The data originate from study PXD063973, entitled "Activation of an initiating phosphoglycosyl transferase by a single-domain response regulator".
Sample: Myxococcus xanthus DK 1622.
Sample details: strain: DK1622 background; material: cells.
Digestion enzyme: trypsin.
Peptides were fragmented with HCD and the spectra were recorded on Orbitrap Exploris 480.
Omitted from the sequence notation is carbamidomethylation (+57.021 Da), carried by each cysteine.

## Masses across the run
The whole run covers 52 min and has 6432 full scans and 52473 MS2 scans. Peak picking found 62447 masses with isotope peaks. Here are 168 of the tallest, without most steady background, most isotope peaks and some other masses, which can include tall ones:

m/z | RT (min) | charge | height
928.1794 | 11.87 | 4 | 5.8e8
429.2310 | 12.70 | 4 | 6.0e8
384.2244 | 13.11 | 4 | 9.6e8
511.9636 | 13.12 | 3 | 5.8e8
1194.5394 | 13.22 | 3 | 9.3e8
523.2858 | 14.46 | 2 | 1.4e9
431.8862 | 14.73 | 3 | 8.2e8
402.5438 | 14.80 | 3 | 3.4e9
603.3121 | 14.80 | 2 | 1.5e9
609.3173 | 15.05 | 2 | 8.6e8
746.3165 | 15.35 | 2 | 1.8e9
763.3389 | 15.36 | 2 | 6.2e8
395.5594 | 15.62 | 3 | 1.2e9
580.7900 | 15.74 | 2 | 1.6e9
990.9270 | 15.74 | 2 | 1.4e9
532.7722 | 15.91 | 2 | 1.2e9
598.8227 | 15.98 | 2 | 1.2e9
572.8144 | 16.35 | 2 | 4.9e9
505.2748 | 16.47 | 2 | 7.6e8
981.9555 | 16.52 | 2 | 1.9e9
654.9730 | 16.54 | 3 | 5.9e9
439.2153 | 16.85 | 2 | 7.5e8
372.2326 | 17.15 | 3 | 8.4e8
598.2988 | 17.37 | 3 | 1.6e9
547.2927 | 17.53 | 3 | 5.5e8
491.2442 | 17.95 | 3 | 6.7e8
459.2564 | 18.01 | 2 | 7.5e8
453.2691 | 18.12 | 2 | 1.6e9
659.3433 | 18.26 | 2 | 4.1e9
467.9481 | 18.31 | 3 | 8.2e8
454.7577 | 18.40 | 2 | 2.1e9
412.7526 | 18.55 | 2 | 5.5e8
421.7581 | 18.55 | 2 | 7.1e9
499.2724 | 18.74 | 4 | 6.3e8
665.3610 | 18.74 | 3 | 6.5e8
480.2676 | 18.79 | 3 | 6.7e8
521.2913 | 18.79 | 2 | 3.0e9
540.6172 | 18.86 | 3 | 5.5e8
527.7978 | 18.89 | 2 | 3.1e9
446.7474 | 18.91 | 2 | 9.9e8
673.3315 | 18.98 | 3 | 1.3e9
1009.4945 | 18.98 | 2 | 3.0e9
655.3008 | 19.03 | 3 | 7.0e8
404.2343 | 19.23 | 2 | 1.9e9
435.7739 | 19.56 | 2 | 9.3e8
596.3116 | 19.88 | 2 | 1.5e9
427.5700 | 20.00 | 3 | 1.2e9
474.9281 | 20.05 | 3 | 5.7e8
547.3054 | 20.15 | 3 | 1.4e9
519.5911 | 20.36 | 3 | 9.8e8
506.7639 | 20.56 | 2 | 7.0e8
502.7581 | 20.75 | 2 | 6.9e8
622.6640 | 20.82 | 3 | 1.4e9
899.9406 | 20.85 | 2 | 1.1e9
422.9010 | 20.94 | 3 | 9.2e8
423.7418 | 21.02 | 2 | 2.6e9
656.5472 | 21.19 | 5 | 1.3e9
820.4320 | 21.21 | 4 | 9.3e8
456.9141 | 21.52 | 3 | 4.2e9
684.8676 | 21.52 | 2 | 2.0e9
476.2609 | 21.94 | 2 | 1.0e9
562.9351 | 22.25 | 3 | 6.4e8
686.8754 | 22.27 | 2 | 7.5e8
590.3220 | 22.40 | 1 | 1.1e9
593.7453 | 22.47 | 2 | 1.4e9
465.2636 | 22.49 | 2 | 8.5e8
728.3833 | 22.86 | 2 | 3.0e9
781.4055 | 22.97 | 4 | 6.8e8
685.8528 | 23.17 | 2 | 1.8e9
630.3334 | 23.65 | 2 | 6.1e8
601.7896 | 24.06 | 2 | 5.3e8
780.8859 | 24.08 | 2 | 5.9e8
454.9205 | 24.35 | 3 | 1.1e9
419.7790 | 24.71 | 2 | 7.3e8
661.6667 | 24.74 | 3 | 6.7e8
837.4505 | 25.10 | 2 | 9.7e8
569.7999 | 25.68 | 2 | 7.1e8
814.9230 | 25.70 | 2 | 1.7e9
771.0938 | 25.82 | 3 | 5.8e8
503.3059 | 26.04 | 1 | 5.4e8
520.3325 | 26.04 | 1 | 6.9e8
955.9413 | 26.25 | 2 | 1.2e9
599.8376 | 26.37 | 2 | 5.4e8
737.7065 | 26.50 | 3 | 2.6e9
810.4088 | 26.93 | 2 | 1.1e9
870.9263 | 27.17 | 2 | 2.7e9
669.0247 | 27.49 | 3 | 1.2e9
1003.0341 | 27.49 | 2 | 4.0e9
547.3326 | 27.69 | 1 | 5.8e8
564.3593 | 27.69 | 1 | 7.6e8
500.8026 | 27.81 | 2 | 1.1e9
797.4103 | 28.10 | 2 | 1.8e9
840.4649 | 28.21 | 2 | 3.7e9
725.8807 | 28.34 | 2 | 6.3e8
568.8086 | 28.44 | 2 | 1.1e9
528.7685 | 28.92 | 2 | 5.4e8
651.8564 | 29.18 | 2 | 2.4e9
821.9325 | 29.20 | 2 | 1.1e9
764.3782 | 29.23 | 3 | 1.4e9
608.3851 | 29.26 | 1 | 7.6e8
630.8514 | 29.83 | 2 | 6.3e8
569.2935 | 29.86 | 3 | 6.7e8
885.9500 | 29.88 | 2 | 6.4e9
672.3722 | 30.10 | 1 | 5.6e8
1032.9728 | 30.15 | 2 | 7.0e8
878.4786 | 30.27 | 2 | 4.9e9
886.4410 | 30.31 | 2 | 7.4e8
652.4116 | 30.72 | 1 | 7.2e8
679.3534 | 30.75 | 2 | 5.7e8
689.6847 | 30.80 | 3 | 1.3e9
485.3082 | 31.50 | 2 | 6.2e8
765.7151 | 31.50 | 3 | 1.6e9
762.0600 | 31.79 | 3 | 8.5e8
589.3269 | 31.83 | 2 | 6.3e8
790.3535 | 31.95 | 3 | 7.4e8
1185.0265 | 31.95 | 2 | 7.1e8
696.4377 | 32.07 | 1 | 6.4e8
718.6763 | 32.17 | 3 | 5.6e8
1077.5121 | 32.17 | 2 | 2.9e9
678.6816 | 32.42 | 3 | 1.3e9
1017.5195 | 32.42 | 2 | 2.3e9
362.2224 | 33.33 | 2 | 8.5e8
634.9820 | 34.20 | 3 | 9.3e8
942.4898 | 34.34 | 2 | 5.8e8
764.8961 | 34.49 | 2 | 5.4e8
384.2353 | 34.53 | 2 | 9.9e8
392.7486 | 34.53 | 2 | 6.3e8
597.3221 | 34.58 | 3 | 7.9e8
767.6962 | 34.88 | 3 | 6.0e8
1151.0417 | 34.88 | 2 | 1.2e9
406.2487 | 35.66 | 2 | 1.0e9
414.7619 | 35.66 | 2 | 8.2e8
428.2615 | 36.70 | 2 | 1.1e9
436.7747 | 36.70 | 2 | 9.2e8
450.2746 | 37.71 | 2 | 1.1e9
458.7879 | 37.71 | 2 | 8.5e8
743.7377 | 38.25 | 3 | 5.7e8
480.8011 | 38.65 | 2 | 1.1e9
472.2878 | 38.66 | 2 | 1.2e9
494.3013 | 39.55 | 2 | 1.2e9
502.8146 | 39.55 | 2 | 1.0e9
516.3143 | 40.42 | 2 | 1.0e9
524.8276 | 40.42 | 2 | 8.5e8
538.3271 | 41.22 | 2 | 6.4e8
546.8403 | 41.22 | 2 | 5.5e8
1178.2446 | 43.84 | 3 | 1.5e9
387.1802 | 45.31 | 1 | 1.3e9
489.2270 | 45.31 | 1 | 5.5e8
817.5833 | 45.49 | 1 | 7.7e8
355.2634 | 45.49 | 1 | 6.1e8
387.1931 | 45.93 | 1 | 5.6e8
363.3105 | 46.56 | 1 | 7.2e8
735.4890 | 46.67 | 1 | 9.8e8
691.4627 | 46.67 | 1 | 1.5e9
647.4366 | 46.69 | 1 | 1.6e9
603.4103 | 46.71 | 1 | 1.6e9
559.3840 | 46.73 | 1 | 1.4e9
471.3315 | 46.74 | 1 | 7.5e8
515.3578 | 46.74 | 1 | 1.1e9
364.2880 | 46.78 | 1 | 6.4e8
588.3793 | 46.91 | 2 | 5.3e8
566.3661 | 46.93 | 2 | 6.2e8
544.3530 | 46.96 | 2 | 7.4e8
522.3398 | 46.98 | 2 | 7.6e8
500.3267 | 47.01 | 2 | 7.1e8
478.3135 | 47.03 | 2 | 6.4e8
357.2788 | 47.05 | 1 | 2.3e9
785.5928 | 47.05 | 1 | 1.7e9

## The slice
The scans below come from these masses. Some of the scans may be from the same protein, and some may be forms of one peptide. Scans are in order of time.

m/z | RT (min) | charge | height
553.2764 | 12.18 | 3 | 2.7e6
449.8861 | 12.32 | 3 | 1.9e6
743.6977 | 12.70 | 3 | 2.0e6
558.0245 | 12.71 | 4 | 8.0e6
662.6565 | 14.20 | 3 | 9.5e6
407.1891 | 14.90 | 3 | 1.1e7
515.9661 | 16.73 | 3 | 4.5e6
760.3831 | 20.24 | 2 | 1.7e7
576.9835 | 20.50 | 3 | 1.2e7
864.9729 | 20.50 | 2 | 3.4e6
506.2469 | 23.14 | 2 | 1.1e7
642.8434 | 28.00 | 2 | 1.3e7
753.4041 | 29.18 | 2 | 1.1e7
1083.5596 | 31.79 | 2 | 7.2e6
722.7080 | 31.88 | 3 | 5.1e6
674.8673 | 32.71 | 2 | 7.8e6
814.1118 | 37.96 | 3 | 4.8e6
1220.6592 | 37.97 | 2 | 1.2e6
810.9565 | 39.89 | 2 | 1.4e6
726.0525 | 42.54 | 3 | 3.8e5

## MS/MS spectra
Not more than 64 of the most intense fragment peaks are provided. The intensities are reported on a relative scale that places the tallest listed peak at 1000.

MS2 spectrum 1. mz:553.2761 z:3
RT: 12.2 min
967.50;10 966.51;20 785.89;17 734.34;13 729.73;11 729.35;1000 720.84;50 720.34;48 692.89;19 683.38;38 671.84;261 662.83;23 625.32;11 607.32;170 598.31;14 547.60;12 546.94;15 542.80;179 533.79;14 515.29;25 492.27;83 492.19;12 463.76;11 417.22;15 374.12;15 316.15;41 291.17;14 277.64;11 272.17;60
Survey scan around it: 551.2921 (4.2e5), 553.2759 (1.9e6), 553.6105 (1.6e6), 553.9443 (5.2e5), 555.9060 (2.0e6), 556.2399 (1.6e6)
Proposed sequence: SLDEETGSRPAPVSGR
Probability correct: 0.99
Close rivals: nothing close
Matched peaks: 515.29: y5+, 683.38: y7+, 463.76: y9++, 492.27: y10++, 542.80: y11++, 607.32: y12++, 671.84: y13++, 729.35: y14++, 785.89: y15++, 316.15: b3+, 966.51: y10-NH3+, 533.79: y11-H2O++, 598.31: y12-H2O++, 662.83: y13-H2O++, 720.34: y14-H2O++, 720.84: y14-NH3++, 547.60: p-NH3+++, 374.12: internal DEE

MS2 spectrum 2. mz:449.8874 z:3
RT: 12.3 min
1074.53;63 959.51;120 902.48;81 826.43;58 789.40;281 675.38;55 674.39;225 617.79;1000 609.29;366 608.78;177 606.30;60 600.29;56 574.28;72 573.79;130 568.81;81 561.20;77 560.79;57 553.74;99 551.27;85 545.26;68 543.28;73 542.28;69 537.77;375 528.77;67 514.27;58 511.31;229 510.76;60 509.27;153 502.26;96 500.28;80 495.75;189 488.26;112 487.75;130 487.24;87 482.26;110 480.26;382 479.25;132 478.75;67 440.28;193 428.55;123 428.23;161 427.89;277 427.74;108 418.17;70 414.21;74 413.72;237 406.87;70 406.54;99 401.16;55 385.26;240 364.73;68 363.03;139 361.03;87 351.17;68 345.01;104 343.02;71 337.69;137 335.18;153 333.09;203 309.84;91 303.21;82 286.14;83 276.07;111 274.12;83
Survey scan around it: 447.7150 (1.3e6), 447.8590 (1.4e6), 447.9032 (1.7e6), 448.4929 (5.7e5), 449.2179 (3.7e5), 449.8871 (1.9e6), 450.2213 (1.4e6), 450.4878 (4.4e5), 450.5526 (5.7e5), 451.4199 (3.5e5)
Proposed sequence: ICDGLDYAHRK
Probability correct: 0.99
Close rivals: nothing close
Matched peaks: 303.21: y2+, 440.28: y3+, 511.31: y4+, 674.39: y5+, 337.69: y5++, 789.40: y6+, 902.48: y7+, 959.51: y8+, 480.26: y8++, 1074.53: y9+, 537.77: y9++, 617.79: y10++, 274.12: b2+, 528.77: y9-H2O++, 608.78: y10-H2O++, 286.14: internal DGL, 333.09: internal CDG

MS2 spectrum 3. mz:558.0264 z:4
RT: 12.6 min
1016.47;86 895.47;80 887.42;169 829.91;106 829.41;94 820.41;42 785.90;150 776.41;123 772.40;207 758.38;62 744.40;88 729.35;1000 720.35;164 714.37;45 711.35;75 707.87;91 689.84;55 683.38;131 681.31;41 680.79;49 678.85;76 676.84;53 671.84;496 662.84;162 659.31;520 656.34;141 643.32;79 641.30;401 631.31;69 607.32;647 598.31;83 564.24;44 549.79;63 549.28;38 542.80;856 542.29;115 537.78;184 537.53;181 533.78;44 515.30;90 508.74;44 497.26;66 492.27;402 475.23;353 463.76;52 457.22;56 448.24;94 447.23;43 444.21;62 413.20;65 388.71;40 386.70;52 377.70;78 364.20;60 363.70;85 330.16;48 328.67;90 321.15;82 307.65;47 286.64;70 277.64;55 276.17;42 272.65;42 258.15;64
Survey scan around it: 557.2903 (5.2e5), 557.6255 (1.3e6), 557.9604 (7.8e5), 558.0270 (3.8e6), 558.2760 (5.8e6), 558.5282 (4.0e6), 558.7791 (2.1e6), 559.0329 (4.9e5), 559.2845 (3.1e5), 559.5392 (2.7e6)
Against scan 1, the neutral mass is about 571.27 Da heavier. The peaks in common include scan 1's y7+, y9++, y10++, y11++, y12++, y13++, y14++ and y15++. Moved by the same mass: that scan's b3+ to 887.42 (b9+ here).
Proposed sequence: SRGSSPSLDEETGSRPAPVSGR
Probability correct: 0.99
Close rivals: nothing close
Matched peaks: 515.30: y5+, 258.15: y5++, 683.38: y7+, 463.76: y9++, 492.27: y10++, 542.80: y11++, 607.32: y12++, 671.84: y13++, 729.35: y14++, 785.90: y15++, 829.41: y16++, 475.23: b5+, 286.64: b6++, 659.31: b7+, 330.16: b7++, 772.40: b8+, 386.70: b8++, 887.42: b9+, 444.21: b9++, 1016.47: b10+, 508.74: b10++, 598.31: y12-H2O++, 662.84: y13-H2O++, 720.35: y14-H2O++, 820.41: y16-H2O++, 457.22: b5-H2O+, 277.64: b6-H2O++, 641.30: b7-H2O+, 321.15: b7-H2O++, 377.70: b8-H2O++, 447.23: a5+, 744.40: a8+, 413.20: internal PSLD, 829.91: y16++ M+1

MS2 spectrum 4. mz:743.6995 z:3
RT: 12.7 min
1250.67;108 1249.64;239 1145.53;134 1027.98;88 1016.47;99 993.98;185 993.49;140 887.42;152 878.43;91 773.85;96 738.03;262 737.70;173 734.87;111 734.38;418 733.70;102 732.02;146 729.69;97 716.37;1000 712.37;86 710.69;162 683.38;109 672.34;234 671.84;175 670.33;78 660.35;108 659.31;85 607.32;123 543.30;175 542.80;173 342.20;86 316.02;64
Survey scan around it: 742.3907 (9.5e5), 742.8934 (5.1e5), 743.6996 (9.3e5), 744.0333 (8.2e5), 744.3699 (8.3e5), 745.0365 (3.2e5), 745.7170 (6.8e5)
The same neutral mass as scan 3, at another charge and at about the same time. Recurring here: scan 3's b7+, b9+, b10+, y7+, y11++, y12++ and y13++.
Proposed sequence: SRGSSPSLDEETGSRPAPVSGR
Probability correct: 0.90
Close rivals: nothing close
Matched peaks: 683.38: y7+, 342.20: y7++, 542.80: y11++, 607.32: y12++, 671.84: y13++, 993.49: y20++, 659.31: b7+, 887.42: b9+, 1016.47: b10+, 773.85: b15++, 1027.98: b21++, 737.70: p-H2O+++, 738.03: p-NH3+++, 543.30: y11++ M+1, 672.34: y13++ M+1

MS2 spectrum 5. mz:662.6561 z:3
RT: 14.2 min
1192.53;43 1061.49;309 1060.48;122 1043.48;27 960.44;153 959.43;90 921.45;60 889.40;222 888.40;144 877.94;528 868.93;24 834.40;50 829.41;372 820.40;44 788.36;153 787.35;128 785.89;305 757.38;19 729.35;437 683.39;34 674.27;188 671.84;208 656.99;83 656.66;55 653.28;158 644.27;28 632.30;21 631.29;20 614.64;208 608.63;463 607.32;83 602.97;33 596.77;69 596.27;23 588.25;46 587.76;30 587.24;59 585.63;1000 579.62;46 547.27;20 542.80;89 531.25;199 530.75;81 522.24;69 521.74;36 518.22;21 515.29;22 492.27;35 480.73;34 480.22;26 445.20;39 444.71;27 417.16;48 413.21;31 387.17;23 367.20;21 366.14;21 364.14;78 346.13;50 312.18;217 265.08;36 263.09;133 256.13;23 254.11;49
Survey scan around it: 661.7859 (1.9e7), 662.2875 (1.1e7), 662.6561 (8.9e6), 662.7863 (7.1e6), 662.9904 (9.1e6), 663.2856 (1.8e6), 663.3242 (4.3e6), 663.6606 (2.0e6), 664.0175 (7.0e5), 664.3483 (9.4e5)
Against scan 3, this peptide measures about 243.13 Da lighter. The peaks in common include scan 3's y7+, y10++, y11++, y12++, y13++, y14++, y15++ and y16++.
Proposed sequence: GSSPSLDEETGSRPAPVSGR
Probability correct: 0.99
Close rivals: nothing close
Matched peaks: 515.29: y5+, 683.39: y7+, 492.27: y10++, 542.80: y11++, 607.32: y12++, 671.84: y13++, 729.35: y14++, 785.89: y15++, 829.41: y16++, 877.94: y17++, 585.63: y17+++, 921.45: y18++, 614.64: y18+++, 834.40: b17++, 820.40: y16-H2O++, 868.93: y17-H2O++, 656.66: p-H2O+++, 413.21: internal PSLD, 417.16: internal EETG, 656.99: p-H2O+++ M+1
Probably co-isolated: MMTATLSCDHR (2+), giving 263.09: b2+, 312.18: y2+, 364.14: b3+, 587.24: y4+, 674.27: y5+, 787.35: y6+, 888.40: y7+, 959.43: y8+, 1060.48: y9+

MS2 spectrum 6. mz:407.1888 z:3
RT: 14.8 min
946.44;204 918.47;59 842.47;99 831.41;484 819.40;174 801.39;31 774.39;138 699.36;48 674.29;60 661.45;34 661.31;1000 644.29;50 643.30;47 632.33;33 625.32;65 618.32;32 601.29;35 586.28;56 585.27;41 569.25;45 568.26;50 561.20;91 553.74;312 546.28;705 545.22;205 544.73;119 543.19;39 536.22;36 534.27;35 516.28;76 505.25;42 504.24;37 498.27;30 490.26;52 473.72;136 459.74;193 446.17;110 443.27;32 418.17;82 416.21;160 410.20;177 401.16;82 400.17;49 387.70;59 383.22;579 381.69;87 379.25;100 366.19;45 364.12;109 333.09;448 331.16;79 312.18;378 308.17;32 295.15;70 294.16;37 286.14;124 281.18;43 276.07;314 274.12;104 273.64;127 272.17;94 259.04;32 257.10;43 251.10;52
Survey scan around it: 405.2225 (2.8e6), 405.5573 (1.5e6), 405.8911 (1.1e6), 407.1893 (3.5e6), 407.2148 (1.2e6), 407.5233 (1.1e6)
Against scan 2, this peptide measures about 128.10 Da lighter. Recurring here: scan 2's b2+. Shifted by that mass, divided by the ion's charge: scan 2's y3+ to 312.18 (y2+ here), y4+ to 383.22 (y3+ here), y5+ to 546.28 (y4+ here), y5++ to 273.64 (y4++ here), y6+ to 661.31 (y5+ here).
Proposed sequence: ICDGLDYAHR
Probability correct: 0.90
Close rivals: LCDGLDYAHR (prob. 0.05)
Mass alone cannot separate the I and L versions.
Matched peaks, taking the likeliest candidate: 312.18: y2+, 383.22: y3+, 546.28: y4+, 273.64: y4++, 661.31: y5+, 331.16: y5++, 774.39: y6+, 387.70: y6++, 831.41: y7+, 416.21: y7++, 946.44: y8+, 473.72: y8++, 553.74: y9++, 274.12: b2+, 446.17: b4+, 674.29: b6+, 295.15: y2-NH3+, 366.19: y3-NH3+, 643.30: y5-H2O+, 644.29: y5-NH3+, 544.73: y9-H2O++, 545.22: y9-NH3++, 418.17: a4+, 276.07: internal CD, 286.14: internal DGL, 333.09: internal CDG

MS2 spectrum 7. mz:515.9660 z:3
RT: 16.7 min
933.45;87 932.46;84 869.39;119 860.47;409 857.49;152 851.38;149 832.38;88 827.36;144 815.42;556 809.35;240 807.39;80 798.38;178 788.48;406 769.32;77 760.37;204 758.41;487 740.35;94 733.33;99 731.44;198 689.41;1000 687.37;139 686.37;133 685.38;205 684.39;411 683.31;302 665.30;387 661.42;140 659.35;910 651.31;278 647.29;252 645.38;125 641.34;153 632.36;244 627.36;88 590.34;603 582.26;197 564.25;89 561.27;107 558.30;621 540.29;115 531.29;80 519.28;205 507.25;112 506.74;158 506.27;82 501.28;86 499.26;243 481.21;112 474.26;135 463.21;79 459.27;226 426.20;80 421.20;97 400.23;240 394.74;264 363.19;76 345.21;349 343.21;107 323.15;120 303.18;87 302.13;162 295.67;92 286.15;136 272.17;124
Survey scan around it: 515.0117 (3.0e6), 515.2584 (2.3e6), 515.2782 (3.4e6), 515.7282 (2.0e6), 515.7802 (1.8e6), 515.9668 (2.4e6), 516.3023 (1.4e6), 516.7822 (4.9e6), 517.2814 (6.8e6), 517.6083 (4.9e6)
Proposed sequence: RAPPPAVVVTGTPAGR
Probability correct: 0.99
Close rivals: nothing close
Matched peaks: 303.18: y3+, 400.23: y4+, 501.28: y5+, 558.30: y6+, 659.35: y7+, 758.41: y8+, 857.49: y9+, 590.34: b6+, 295.67: b6++, 689.41: b7+, 345.21: b7++, 788.48: b8+, 394.74: b8++, 286.15: y3-NH3+, 540.29: y6-H2O+, 641.34: y7-H2O+

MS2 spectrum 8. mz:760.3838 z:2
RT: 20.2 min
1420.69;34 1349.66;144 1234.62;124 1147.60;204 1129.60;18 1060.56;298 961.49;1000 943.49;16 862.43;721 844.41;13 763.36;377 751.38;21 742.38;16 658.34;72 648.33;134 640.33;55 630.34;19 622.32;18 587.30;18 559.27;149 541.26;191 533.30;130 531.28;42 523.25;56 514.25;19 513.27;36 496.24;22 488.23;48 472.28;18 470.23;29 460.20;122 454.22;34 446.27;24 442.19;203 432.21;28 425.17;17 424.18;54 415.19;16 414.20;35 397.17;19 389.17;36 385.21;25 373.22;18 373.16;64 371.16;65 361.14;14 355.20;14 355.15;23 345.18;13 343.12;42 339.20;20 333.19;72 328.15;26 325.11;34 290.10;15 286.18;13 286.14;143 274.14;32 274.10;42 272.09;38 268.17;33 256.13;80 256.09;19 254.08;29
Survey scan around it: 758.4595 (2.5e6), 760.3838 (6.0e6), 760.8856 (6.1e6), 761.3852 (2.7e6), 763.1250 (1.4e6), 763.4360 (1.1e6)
Proposed sequence: VADSSVVVDDSITGR
Probability correct: 0.99
Close rivals: nothing close
Matched peaks: 333.19: y3+, 446.27: y4+, 533.30: y5+, 648.33: y6+, 763.36: y7+, 862.43: y8+, 961.49: y9+, 1060.56: y10+, 1147.60: y11+, 1234.62: y12+, 1349.66: y13+, 1420.69: y14+, 286.14: b3+, 460.20: b5+, 559.27: b6+, 658.34: b7+, 943.49: y9-H2O+, 442.19: b5-H2O+, 541.26: b6-H2O+, 640.33: b7-H2O+, 432.21: a5+, 531.28: a6+, 751.38: p-H2O++, 256.09: internal ADS-H2O, 256.13: internal SSV-H2O, 268.17: internal SVV-H2O, 272.09: internal DSS-H2O, 274.10: internal ADS, 274.14: internal SSV, 286.18: internal SVV, 290.10: internal DSS, 361.14: internal ADSS

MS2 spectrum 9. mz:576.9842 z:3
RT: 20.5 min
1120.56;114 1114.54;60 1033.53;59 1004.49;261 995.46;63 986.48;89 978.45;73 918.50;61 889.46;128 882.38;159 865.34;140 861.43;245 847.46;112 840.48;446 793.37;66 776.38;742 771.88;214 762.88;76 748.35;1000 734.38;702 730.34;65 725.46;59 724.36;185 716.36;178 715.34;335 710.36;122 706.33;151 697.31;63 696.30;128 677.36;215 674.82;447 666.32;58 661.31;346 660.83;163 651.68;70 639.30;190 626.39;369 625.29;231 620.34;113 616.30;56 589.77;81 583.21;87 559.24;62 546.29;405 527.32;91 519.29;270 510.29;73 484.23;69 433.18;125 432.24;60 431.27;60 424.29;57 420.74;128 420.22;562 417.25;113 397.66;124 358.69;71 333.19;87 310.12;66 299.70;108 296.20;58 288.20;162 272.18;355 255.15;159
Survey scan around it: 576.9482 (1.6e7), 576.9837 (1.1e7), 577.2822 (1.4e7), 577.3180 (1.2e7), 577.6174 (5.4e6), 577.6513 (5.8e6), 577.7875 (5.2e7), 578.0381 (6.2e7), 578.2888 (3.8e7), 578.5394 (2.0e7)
Proposed sequence: TTKPVVVDITEDNVAK
Probability correct: 0.90
Close rivals: nothing close
Matched peaks: 546.29: y5+, 776.38: y7+, 889.46: y8+, 1004.49: y9+, 527.32: b5+, 626.39: b6+, 725.46: b7+, 840.48: b8+, 420.74: b8++, 986.48: y9-H2O+, 510.29: b5-NH3+, 296.20: internal PVV, 424.29: internal KPVV
Probably co-isolated: YAQDKDKEAEVAVISDEELR (4+), giving 288.20: y2+, 661.31: y5+, 748.35: y6+, 861.43: y7+, 978.45: b8+

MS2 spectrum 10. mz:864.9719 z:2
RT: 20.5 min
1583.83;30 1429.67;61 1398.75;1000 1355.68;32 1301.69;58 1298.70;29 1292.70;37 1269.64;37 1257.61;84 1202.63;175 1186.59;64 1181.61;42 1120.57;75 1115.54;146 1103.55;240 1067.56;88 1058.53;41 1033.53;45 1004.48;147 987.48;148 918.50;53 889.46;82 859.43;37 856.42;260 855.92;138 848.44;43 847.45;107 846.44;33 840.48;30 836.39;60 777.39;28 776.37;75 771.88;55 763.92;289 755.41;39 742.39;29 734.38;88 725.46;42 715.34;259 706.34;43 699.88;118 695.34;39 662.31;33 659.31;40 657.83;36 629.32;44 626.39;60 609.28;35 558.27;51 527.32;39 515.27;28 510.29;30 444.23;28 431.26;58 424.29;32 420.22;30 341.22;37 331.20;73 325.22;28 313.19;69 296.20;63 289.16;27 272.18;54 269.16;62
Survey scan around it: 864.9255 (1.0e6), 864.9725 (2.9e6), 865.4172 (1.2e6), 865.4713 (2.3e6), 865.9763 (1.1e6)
The same neutral mass as scan 9, in a different charge state and at about the same time. The peaks in common include that scan's b5+, b6+, b7+, b8+, y7+, y8+ and y9+.
Proposed sequence: TTKPVVVDITEDNVAK
Probability correct: 0.99
Close rivals: nothing close
Matched peaks: 431.26: y4+, 776.37: y7+, 889.46: y8+, 1004.48: y9+, 1103.55: y10+, 1202.63: y11+, 1301.69: y12+, 1398.75: y13+, 699.88: y13++, 763.92: y14++, 331.20: b3+, 527.32: b5+, 626.39: b6+, 725.46: b7+, 840.48: b8+, 1298.70: b12+, 987.48: y9-NH3+, 755.41: y14-NH3++, 313.19: b3-H2O+, 510.29: b5-NH3+, 296.20: internal PVV, 325.22: internal KPV, 424.29: internal KPVV
Probably co-isolated: AAVVMAAGAGATVTGPDNR (2+), giving 289.16: y2+, 341.22: b4+, 558.27: y5+, 659.31: y6+, 742.39: b9+, 859.43: y8+, 1115.54: y12+, 1186.59: y13+, 1257.61: y14+

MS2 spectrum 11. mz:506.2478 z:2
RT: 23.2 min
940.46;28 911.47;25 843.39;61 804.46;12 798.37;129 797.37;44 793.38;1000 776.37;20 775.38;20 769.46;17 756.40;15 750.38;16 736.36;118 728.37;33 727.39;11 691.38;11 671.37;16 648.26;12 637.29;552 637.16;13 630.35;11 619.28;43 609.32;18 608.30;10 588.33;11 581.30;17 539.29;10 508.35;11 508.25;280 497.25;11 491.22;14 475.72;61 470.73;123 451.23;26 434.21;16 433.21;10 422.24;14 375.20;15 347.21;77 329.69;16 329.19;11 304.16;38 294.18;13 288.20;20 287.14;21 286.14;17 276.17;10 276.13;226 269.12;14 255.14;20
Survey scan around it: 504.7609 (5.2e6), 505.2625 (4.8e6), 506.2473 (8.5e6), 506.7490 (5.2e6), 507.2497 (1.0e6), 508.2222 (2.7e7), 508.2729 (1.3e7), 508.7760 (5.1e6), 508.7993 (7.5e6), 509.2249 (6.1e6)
Proposed sequence: AFGVEGFER
Probability correct: 0.99
Close rivals: nothing close
Matched peaks: 304.16: y2+, 451.23: y3+, 508.25: y4+, 637.29: y5+, 736.36: y6+, 793.38: y7+, 940.46: y8+, 470.73: y8++, 276.13: b3+, 375.20: b4+, 287.14: y2-NH3+, 491.22: y4-NH3+, 619.28: y5-H2O+, 775.38: y7-H2O+, 776.37: y7-NH3+, 347.21: a4+, 497.25: p-H2O++, 433.21: internal FGVE

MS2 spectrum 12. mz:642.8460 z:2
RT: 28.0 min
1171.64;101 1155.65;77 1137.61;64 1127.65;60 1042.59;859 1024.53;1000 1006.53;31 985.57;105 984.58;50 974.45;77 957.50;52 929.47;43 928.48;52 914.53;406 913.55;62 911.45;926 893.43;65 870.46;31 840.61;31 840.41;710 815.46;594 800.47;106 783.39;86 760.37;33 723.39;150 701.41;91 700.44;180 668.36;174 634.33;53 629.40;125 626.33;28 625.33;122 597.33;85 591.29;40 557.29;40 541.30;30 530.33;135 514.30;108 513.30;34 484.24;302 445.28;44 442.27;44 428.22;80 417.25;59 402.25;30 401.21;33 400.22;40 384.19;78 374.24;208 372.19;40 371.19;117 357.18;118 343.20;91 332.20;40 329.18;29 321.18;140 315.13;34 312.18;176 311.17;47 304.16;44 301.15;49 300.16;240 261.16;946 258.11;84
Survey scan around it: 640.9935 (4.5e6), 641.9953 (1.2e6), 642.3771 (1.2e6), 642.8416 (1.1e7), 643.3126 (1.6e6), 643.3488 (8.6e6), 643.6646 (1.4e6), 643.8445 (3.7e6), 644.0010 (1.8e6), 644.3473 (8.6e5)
Proposed sequence: FLLAGDAIYSSK
Probability correct: 0.99
Close rivals: nothing close
Matched peaks: 321.18: y3+, 484.24: y4+, 597.33: y5+, 668.36: y6+, 783.39: y7+, 840.41: y8+, 911.45: y9+, 1024.53: y10+, 1137.61: y11+, 261.16: b2+, 374.24: b3+, 445.28: b4+, 893.43: y9-H2O+, 1006.53: y10-H2O+, 634.33: p-NH3++, 300.16: internal DAI, 315.13: internal AGDA, 357.18: internal LAGD
Probably co-isolated: SAAAALVEVAVQR (2+), giving 301.15: b4+, 372.19: b5+, 402.25: y3+, 800.47: y7+, 913.55: y8+, 984.58: y9+

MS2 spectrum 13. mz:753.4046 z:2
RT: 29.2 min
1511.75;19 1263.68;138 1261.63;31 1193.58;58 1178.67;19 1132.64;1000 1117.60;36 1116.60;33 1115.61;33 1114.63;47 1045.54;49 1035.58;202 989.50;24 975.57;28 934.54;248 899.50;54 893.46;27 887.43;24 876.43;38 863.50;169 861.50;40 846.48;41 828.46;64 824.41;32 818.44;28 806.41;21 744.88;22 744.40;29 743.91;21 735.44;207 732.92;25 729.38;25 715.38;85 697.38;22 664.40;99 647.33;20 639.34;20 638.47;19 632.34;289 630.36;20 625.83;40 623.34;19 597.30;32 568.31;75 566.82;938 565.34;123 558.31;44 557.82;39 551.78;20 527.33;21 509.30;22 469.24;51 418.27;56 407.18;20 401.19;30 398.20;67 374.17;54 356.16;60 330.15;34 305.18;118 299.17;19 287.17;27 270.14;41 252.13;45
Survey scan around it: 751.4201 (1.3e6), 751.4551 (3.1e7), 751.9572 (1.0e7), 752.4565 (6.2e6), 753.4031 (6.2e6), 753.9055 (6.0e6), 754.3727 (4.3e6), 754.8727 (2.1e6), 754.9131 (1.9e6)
Proposed sequence: EIMPTAQAVFIASK
Probability correct: 0.99
Close rivals: nothing close
Matched peaks: 305.18: y3+, 418.27: y4+, 565.34: y5+, 664.40: y6+, 735.44: y7+, 863.50: y8+, 934.54: y9+, 1035.58: y10+, 1132.64: y11+, 566.82: y11++, 1263.68: y12+, 632.34: y12++, 374.17: b3+, 287.17: y3-H2O+, 846.48: y8-NH3+, 509.30: y10-H2O++, 1114.63: y11-H2O+, 1115.61: y11-NH3+, 557.82: y11-H2O++, 558.31: y11-NH3++, 623.34: y12-H2O++, 356.16: b3-H2O+, 744.40: p-H2O++, 252.13: internal PTA-H2O, 270.14: internal PTA, 299.17: internal QAV, 398.20: internal PTAQ, 401.19: internal MPTA, 469.24: internal PTAQA, 568.31: internal PTAQAV

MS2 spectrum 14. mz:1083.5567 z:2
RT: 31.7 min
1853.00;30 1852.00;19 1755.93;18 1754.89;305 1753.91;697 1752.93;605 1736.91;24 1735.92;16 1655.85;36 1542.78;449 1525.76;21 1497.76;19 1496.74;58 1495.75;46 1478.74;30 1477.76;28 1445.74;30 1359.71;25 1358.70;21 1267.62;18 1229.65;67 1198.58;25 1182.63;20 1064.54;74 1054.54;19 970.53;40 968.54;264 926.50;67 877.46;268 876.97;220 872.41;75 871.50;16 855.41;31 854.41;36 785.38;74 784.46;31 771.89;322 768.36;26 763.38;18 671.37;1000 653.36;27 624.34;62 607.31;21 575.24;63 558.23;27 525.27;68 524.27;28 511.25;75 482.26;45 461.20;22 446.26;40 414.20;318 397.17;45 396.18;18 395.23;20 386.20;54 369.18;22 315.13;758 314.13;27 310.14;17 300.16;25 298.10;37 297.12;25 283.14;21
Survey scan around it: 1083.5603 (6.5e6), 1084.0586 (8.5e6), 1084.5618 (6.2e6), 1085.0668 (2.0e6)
Proposed sequence: NAEVPLPSEFNPSIPQGLEK
Probability correct: 0.99
Close rivals: nothing close
Matched peaks: 446.26: y4+, 671.37: y6+, 784.46: y7+, 871.50: y8+, 968.54: y9+, 1229.65: y11+, 1358.70: y12+, 1445.74: y13+, 1542.78: y14+, 771.89: y14++, 1655.85: y15+, 1752.93: y16+, 876.97: y16++, 1852.00: y17+, 926.50: y17++, 315.13: b3+, 414.20: b4+, 511.25: b5+, 624.34: b6+, 1198.58: b11+, 1495.75: b14+, 653.36: y6-H2O+, 1525.76: y14-NH3+, 763.38: y14-NH3++, 297.12: b3-H2O+, 298.10: b3-NH3+, 397.17: b4-NH3+, 607.31: b6-NH3+, 386.20: a4+, 283.14: internal PQG, 300.16: internal AEV, 314.13: internal PSE, 395.23: internal PLPS, 461.20: internal PSEF, 524.27: internal PLPSE, 525.27: internal PQGLE, 575.24: internal PSEFN, 877.46: y16++ M+1, 1359.71: y12+ M+1, 1853.00: y17+ M+1

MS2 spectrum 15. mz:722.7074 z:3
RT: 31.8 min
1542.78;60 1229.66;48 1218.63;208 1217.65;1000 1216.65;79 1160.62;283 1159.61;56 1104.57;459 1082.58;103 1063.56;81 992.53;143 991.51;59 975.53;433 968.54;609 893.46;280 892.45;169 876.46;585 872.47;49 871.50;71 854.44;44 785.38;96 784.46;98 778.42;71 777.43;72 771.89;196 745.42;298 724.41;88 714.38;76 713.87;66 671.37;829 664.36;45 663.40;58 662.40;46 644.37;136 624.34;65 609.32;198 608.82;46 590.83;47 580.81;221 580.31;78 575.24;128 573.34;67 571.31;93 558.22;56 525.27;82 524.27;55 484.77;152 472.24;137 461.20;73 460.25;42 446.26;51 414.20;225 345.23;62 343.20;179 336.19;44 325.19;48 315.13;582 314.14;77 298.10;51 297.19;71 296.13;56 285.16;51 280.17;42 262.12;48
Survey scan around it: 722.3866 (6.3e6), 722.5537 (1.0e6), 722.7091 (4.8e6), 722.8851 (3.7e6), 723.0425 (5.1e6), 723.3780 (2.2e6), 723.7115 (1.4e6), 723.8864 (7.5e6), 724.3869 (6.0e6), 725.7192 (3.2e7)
Same neutral mass as scan 14, in a different charge state and at about the same time. Recurring here: that scan's b6+, y4+, y6+, y7+, y9+, y11+, y14+ and y14++.
Proposed sequence: NAEVPLPSEFNPSIPQGLEK
Probability correct: 0.99
Close rivals: nothing close
Matched peaks: 446.26: y4+, 671.37: y6+, 336.19: y6++, 784.46: y7+, 968.54: y9+, 484.77: y9++, 1082.58: y10+, 1229.66: y11+, 1542.78: y14+, 771.89: y14++, 315.13: b3+, 414.20: b4+, 624.34: b6+, 298.10: b3-NH3+, 296.13: internal PSE-H2O, 314.14: internal PSE, 461.20: internal PSEF, 524.27: internal PLPSE, 575.24: internal PSEFN, 580.31: internal PSIPQG
Probably co-isolated: NLGPAVDDLNFIR (2+), giving 285.16: b3+, 662.40: y5+, 777.43: y6+, 892.45: y7+, 1159.61: y10+

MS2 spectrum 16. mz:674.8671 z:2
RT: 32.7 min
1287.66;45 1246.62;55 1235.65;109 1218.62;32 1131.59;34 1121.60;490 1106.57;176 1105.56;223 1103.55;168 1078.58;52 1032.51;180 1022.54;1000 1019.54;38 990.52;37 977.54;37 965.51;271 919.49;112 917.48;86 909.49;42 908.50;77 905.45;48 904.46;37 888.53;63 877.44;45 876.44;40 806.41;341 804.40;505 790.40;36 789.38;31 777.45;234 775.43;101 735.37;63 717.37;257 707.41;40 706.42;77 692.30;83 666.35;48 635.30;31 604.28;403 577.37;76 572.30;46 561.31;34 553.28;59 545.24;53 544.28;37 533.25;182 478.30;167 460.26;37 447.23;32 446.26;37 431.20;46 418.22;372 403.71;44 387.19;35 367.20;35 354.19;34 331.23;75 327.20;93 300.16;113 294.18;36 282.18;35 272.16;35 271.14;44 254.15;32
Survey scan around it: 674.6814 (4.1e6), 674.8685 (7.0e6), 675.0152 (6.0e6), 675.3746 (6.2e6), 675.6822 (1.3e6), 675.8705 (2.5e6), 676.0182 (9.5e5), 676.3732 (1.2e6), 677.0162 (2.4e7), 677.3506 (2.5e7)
Proposed sequence: INVGGMAEVFIAK
Probability correct: 0.99
Close rivals: nothing close
Matched peaks: 331.23: y3+, 478.30: y4+, 577.37: y5+, 706.42: y6+, 777.45: y7+, 908.50: y8+, 965.51: y9+, 1022.54: y10+, 1121.60: y11+, 561.31: y11++, 1235.65: y12+, 327.20: b3+, 1131.59: b11+, 1218.62: y12-NH3+, 367.20: b4-NH3+, 666.35: p-NH3++, 271.14: internal NVG, 300.16: internal AEV, 431.20: internal MAEV, 447.23: internal AEVF

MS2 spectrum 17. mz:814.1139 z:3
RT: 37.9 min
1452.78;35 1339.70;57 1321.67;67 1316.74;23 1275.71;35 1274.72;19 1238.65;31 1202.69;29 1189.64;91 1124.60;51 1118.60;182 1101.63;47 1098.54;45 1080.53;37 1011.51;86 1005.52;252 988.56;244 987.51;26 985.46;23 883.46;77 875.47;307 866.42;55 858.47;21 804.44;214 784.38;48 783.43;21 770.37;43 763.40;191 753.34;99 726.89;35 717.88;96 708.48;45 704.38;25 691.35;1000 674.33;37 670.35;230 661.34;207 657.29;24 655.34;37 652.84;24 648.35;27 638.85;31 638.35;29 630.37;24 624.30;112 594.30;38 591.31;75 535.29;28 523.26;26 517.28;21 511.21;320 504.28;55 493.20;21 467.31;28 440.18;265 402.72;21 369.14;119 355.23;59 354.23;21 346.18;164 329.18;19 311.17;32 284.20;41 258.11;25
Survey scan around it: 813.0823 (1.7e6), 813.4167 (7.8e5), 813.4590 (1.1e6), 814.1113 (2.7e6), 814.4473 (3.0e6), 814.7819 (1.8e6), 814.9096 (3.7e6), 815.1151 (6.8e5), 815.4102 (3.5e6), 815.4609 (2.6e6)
Proposed sequence: IQLN[Deamidated]GQEVQLNTLLALPAGQYR
Probability correct: 0.95
Close rivals: nothing close
Matched peaks: 523.26: y4+, 594.30: y5+, 691.35: y6+, 346.18: y6++, 804.44: y7+, 402.72: y7++, 875.47: y8+, 988.56: y9+, 1101.63: y10+, 1202.69: y11+, 1316.74: y12+, 355.23: b3+, 655.34: b6+, 784.38: b7+, 883.46: b8+, 1011.51: b9+, 1124.60: b10+, 1238.65: b11+, 1339.70: b12+, 1452.78: b13+, 674.33: y6-NH3+, 866.42: b8-NH3+, 1321.67: b12-H2O+, 258.11: internal QE, 311.17: internal LNT-H2O, 329.18: internal LNT

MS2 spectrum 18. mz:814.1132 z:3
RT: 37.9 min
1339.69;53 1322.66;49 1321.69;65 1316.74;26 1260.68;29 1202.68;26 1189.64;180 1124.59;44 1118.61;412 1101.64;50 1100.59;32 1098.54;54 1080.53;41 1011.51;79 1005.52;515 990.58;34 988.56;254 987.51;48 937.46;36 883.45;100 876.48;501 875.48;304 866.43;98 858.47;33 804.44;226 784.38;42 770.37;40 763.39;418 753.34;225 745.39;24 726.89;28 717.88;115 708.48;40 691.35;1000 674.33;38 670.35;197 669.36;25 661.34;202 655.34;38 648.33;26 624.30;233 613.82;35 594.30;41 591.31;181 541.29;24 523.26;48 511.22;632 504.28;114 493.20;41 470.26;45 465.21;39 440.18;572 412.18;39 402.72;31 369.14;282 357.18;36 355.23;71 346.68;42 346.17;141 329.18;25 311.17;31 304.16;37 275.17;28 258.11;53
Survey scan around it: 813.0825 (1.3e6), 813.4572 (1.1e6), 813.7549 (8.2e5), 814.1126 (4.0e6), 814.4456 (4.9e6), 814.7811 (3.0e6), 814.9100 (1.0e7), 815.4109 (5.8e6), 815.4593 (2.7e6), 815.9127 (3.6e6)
The same precursor as scan 17 and at about the same time. The peaks in common include that scan's y6++, y7+, y7++, y8+, y9+, y10+, y11+ and y12+.
Proposed sequence: IQLN[Deamidated]GQEVQLNTLLALPAGQYR
Probability correct: 0.98
Close rivals: nothing close
Matched peaks: 523.26: y4+, 594.30: y5+, 691.35: y6+, 346.17: y6++, 804.44: y7+, 402.72: y7++, 875.48: y8+, 988.56: y9+, 1101.64: y10+, 1202.68: y11+, 1316.74: y12+, 355.23: b3+, 470.26: b4+, 655.34: b6+, 784.38: b7+, 883.45: b8+, 1011.51: b9+, 1124.59: b10+, 1339.69: b12+, 674.33: y6-NH3+, 866.43: b8-NH3+, 1321.69: b12-H2O+, 1322.66: b12-NH3+, 311.17: internal LNT-H2O, 329.18: internal LNT, 357.18: internal QLN[Deamidated]

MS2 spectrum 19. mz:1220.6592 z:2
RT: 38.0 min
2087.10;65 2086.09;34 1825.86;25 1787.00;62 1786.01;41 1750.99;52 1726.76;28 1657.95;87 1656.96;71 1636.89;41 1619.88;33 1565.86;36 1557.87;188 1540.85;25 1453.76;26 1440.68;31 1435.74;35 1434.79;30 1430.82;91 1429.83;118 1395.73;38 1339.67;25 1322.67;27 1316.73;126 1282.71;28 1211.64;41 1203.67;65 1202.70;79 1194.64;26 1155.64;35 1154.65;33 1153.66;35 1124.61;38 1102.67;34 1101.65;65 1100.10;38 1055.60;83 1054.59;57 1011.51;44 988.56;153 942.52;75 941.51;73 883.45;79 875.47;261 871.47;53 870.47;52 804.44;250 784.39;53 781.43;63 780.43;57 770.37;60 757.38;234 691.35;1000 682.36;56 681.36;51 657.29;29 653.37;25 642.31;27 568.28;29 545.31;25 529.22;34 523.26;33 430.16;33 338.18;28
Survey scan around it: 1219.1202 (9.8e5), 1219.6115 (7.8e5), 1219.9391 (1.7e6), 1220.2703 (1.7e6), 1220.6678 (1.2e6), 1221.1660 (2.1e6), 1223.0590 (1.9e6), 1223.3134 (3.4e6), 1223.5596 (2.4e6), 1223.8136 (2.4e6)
Same neutral mass as scan 18, at another charge and at about the same time. Recurring here: that scan's y4+, y6+, y7+, y8+, y9+, y10+, y11+ and y12+.
Proposed sequence: IQLN[Deamidated]GQEVQLNTLLALPAGQYR
Probability correct: 0.90
Close rivals: nothing close
Matched peaks: 338.18: y2+, 523.26: y4+, 691.35: y6+, 804.44: y7+, 875.47: y8+, 988.56: y9+, 1101.65: y10+, 1202.70: y11+, 1316.73: y12+, 1429.83: y13+, 1557.87: y14+, 1656.96: y15+, 1786.01: y16+, 2086.09: y19+, 1100.10: y20++, 784.39: b7+, 883.45: b8+, 1011.51: b9+, 1124.61: b10+, 1339.67: b12+, 1565.86: b14+, 1636.89: b15+, 1540.85: y14-NH3+, 1322.67: b12-NH3+, 1434.79: b13-H2O+, 1435.74: b13-NH3+, 1619.88: b15-NH3+, 1211.64: p-H2O++, 430.16: internal N[Deamidated]GQE, 1657.95: y15+ M+1, 2087.10: y19+ M+1

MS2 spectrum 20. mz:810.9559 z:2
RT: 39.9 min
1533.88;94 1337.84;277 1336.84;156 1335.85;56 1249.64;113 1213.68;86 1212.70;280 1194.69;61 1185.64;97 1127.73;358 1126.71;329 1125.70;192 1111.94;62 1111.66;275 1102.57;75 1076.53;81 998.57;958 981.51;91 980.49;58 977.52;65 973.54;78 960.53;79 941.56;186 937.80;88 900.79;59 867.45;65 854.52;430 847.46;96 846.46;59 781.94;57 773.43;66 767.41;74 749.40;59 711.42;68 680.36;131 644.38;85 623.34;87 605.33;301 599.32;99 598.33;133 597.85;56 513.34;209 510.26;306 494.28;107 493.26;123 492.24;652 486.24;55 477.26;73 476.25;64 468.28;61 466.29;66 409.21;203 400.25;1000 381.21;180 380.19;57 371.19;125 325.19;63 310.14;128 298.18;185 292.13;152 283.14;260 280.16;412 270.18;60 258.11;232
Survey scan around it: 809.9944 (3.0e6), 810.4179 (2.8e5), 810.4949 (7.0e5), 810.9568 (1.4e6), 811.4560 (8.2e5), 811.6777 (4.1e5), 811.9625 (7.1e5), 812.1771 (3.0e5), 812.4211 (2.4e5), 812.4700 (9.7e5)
Proposed sequence: [Gln->pyro-Glu]-QTPVTLGSPLMLPVGK
Probability correct: 0.99
Close rivals: nothing close
Matched peaks: 400.25: y4+, 513.34: y5+, 644.38: y6+, 854.52: y8+, 941.56: y9+, 998.57: y10+, 1111.66: y11+, 1212.70: y12+, 310.14: b3+, 409.21: b4+, 510.26: b5+, 623.34: b6+, 680.36: b7+, 767.41: b8+, 977.52: b10+, 1194.69: y12-H2O+, 597.85: y12-H2O++, 598.33: y12-NH3++, 292.13: b3-H2O+, 492.24: b5-H2O+, 605.33: b6-H2O+, 749.40: b8-H2O+, 280.16: internal TPV-H2O, 298.18: internal TPV, 468.28: internal PVTLG

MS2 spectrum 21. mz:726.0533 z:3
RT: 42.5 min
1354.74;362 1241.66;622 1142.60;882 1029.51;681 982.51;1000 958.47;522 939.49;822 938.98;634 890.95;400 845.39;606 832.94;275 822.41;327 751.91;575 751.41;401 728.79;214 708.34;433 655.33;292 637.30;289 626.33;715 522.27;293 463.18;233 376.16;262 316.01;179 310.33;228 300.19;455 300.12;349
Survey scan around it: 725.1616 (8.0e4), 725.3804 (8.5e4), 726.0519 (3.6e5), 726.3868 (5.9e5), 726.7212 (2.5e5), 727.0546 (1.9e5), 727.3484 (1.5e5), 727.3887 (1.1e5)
Proposed sequence: LVSPDYFLVLALHADGNFGK
Probability correct: 0.99
Close rivals: nothing close
Matched peaks: 522.27: y5+, 637.30: y6+, 708.34: y7+, 845.39: y8+, 958.47: y9+, 1029.51: y10+, 1142.60: y11+, 1241.66: y12+, 1354.74: y13+, 751.41: y14++, 832.94: y15++, 938.98: y17++, 626.33: y17+++, 982.51: y18++, 655.33: y18+++, 300.19: b3+, 822.41: b7+, 300.12: internal SPD, 463.18: internal SPDY, 751.91: y14++ M+1, 939.49: y17++ M+1

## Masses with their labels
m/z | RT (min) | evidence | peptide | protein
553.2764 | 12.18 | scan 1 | SLDEETGSRPAPVSGR | Serine/threonine protein kinase (Q1D3A7)
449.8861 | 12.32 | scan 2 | ICDGLDYAHRK | Serine/threonine protein kinase (Q1D3A7)
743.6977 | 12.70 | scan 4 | SRGSSPSLDEETGSRPAPVSGR | Serine/threonine protein kinase (Q1D3A7)
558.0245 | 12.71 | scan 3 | SRGSSPSLDEETGSRPAPVSGR | Serine/threonine protein kinase (Q1D3A7)
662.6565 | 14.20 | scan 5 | GSSPSLDEETGSRPAPVSGR | Serine/threonine protein kinase (Q1D3A7)
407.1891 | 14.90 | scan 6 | ICDGLDYAHR | Serine/threonine protein kinase (Q1D3A7)
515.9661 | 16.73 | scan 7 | RAPPPAVVVTGTPAGR | Serine/threonine protein kinase (Q1D3A7)
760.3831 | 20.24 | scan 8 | VADSSVVVDDSITGR | Serine/threonine protein kinase (Q1D3A7)
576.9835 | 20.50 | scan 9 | TTKPVVVDITEDNVAK | Serine/threonine protein kinase (Q1D3A7)
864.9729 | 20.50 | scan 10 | TTKPVVVDITEDNVAK | Serine/threonine protein kinase (Q1D3A7)
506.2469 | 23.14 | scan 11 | AFGVEGFER | Serine/threonine protein kinase (Q1D3A7)
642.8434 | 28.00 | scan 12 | FLLAGDAIYSSK | Serine/threonine protein kinase (Q1D3A7)
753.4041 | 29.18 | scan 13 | EIMPTAQAVFIASK | Serine/threonine protein kinase (Q1D3A7)
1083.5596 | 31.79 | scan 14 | NAEVPLPSEFNPSIPQGLEK | Serine/threonine protein kinase (Q1D3A7)
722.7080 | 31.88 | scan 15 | NAEVPLPSEFNPSIPQGLEK | Serine/threonine protein kinase (Q1D3A7)
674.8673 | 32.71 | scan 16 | INVGGMAEVFIAK | Serine/threonine protein kinase (Q1D3A7)
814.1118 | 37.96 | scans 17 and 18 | IQLN[Deamidated]GQEVQLNTLLALPAGQYR | Serine/threonine protein kinase (Q1D3A7)
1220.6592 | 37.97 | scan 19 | IQLN[Deamidated]GQEVQLNTLLALPAGQYR | Serine/threonine protein kinase (Q1D3A7)
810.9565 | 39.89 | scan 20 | [Gln->pyro-Glu]-QTPVTLGSPLMLPVGK | Serine/threonine protein kinase (Q1D3A7)
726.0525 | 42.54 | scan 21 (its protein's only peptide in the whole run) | LVSPDYFLVLALHADGNFGK | GTPase (Q1D0B6) (rests on one peptide)

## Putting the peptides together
- Scans 1, 2, 3, 4, 5, 6, 7, 8, 9, 10, 11, 12, 13, 14, 15, 16, 17, 18, 19 and 20: 15 peptides of Serine/threonine protein kinase (MXAN_4700, Q1D3A7). These scans cover residues 16-37, 110-134, 238-257, 284-295, 346-361, 409-423, 487-508, 646-667, 893-908 and 919-934 of its 941 residues.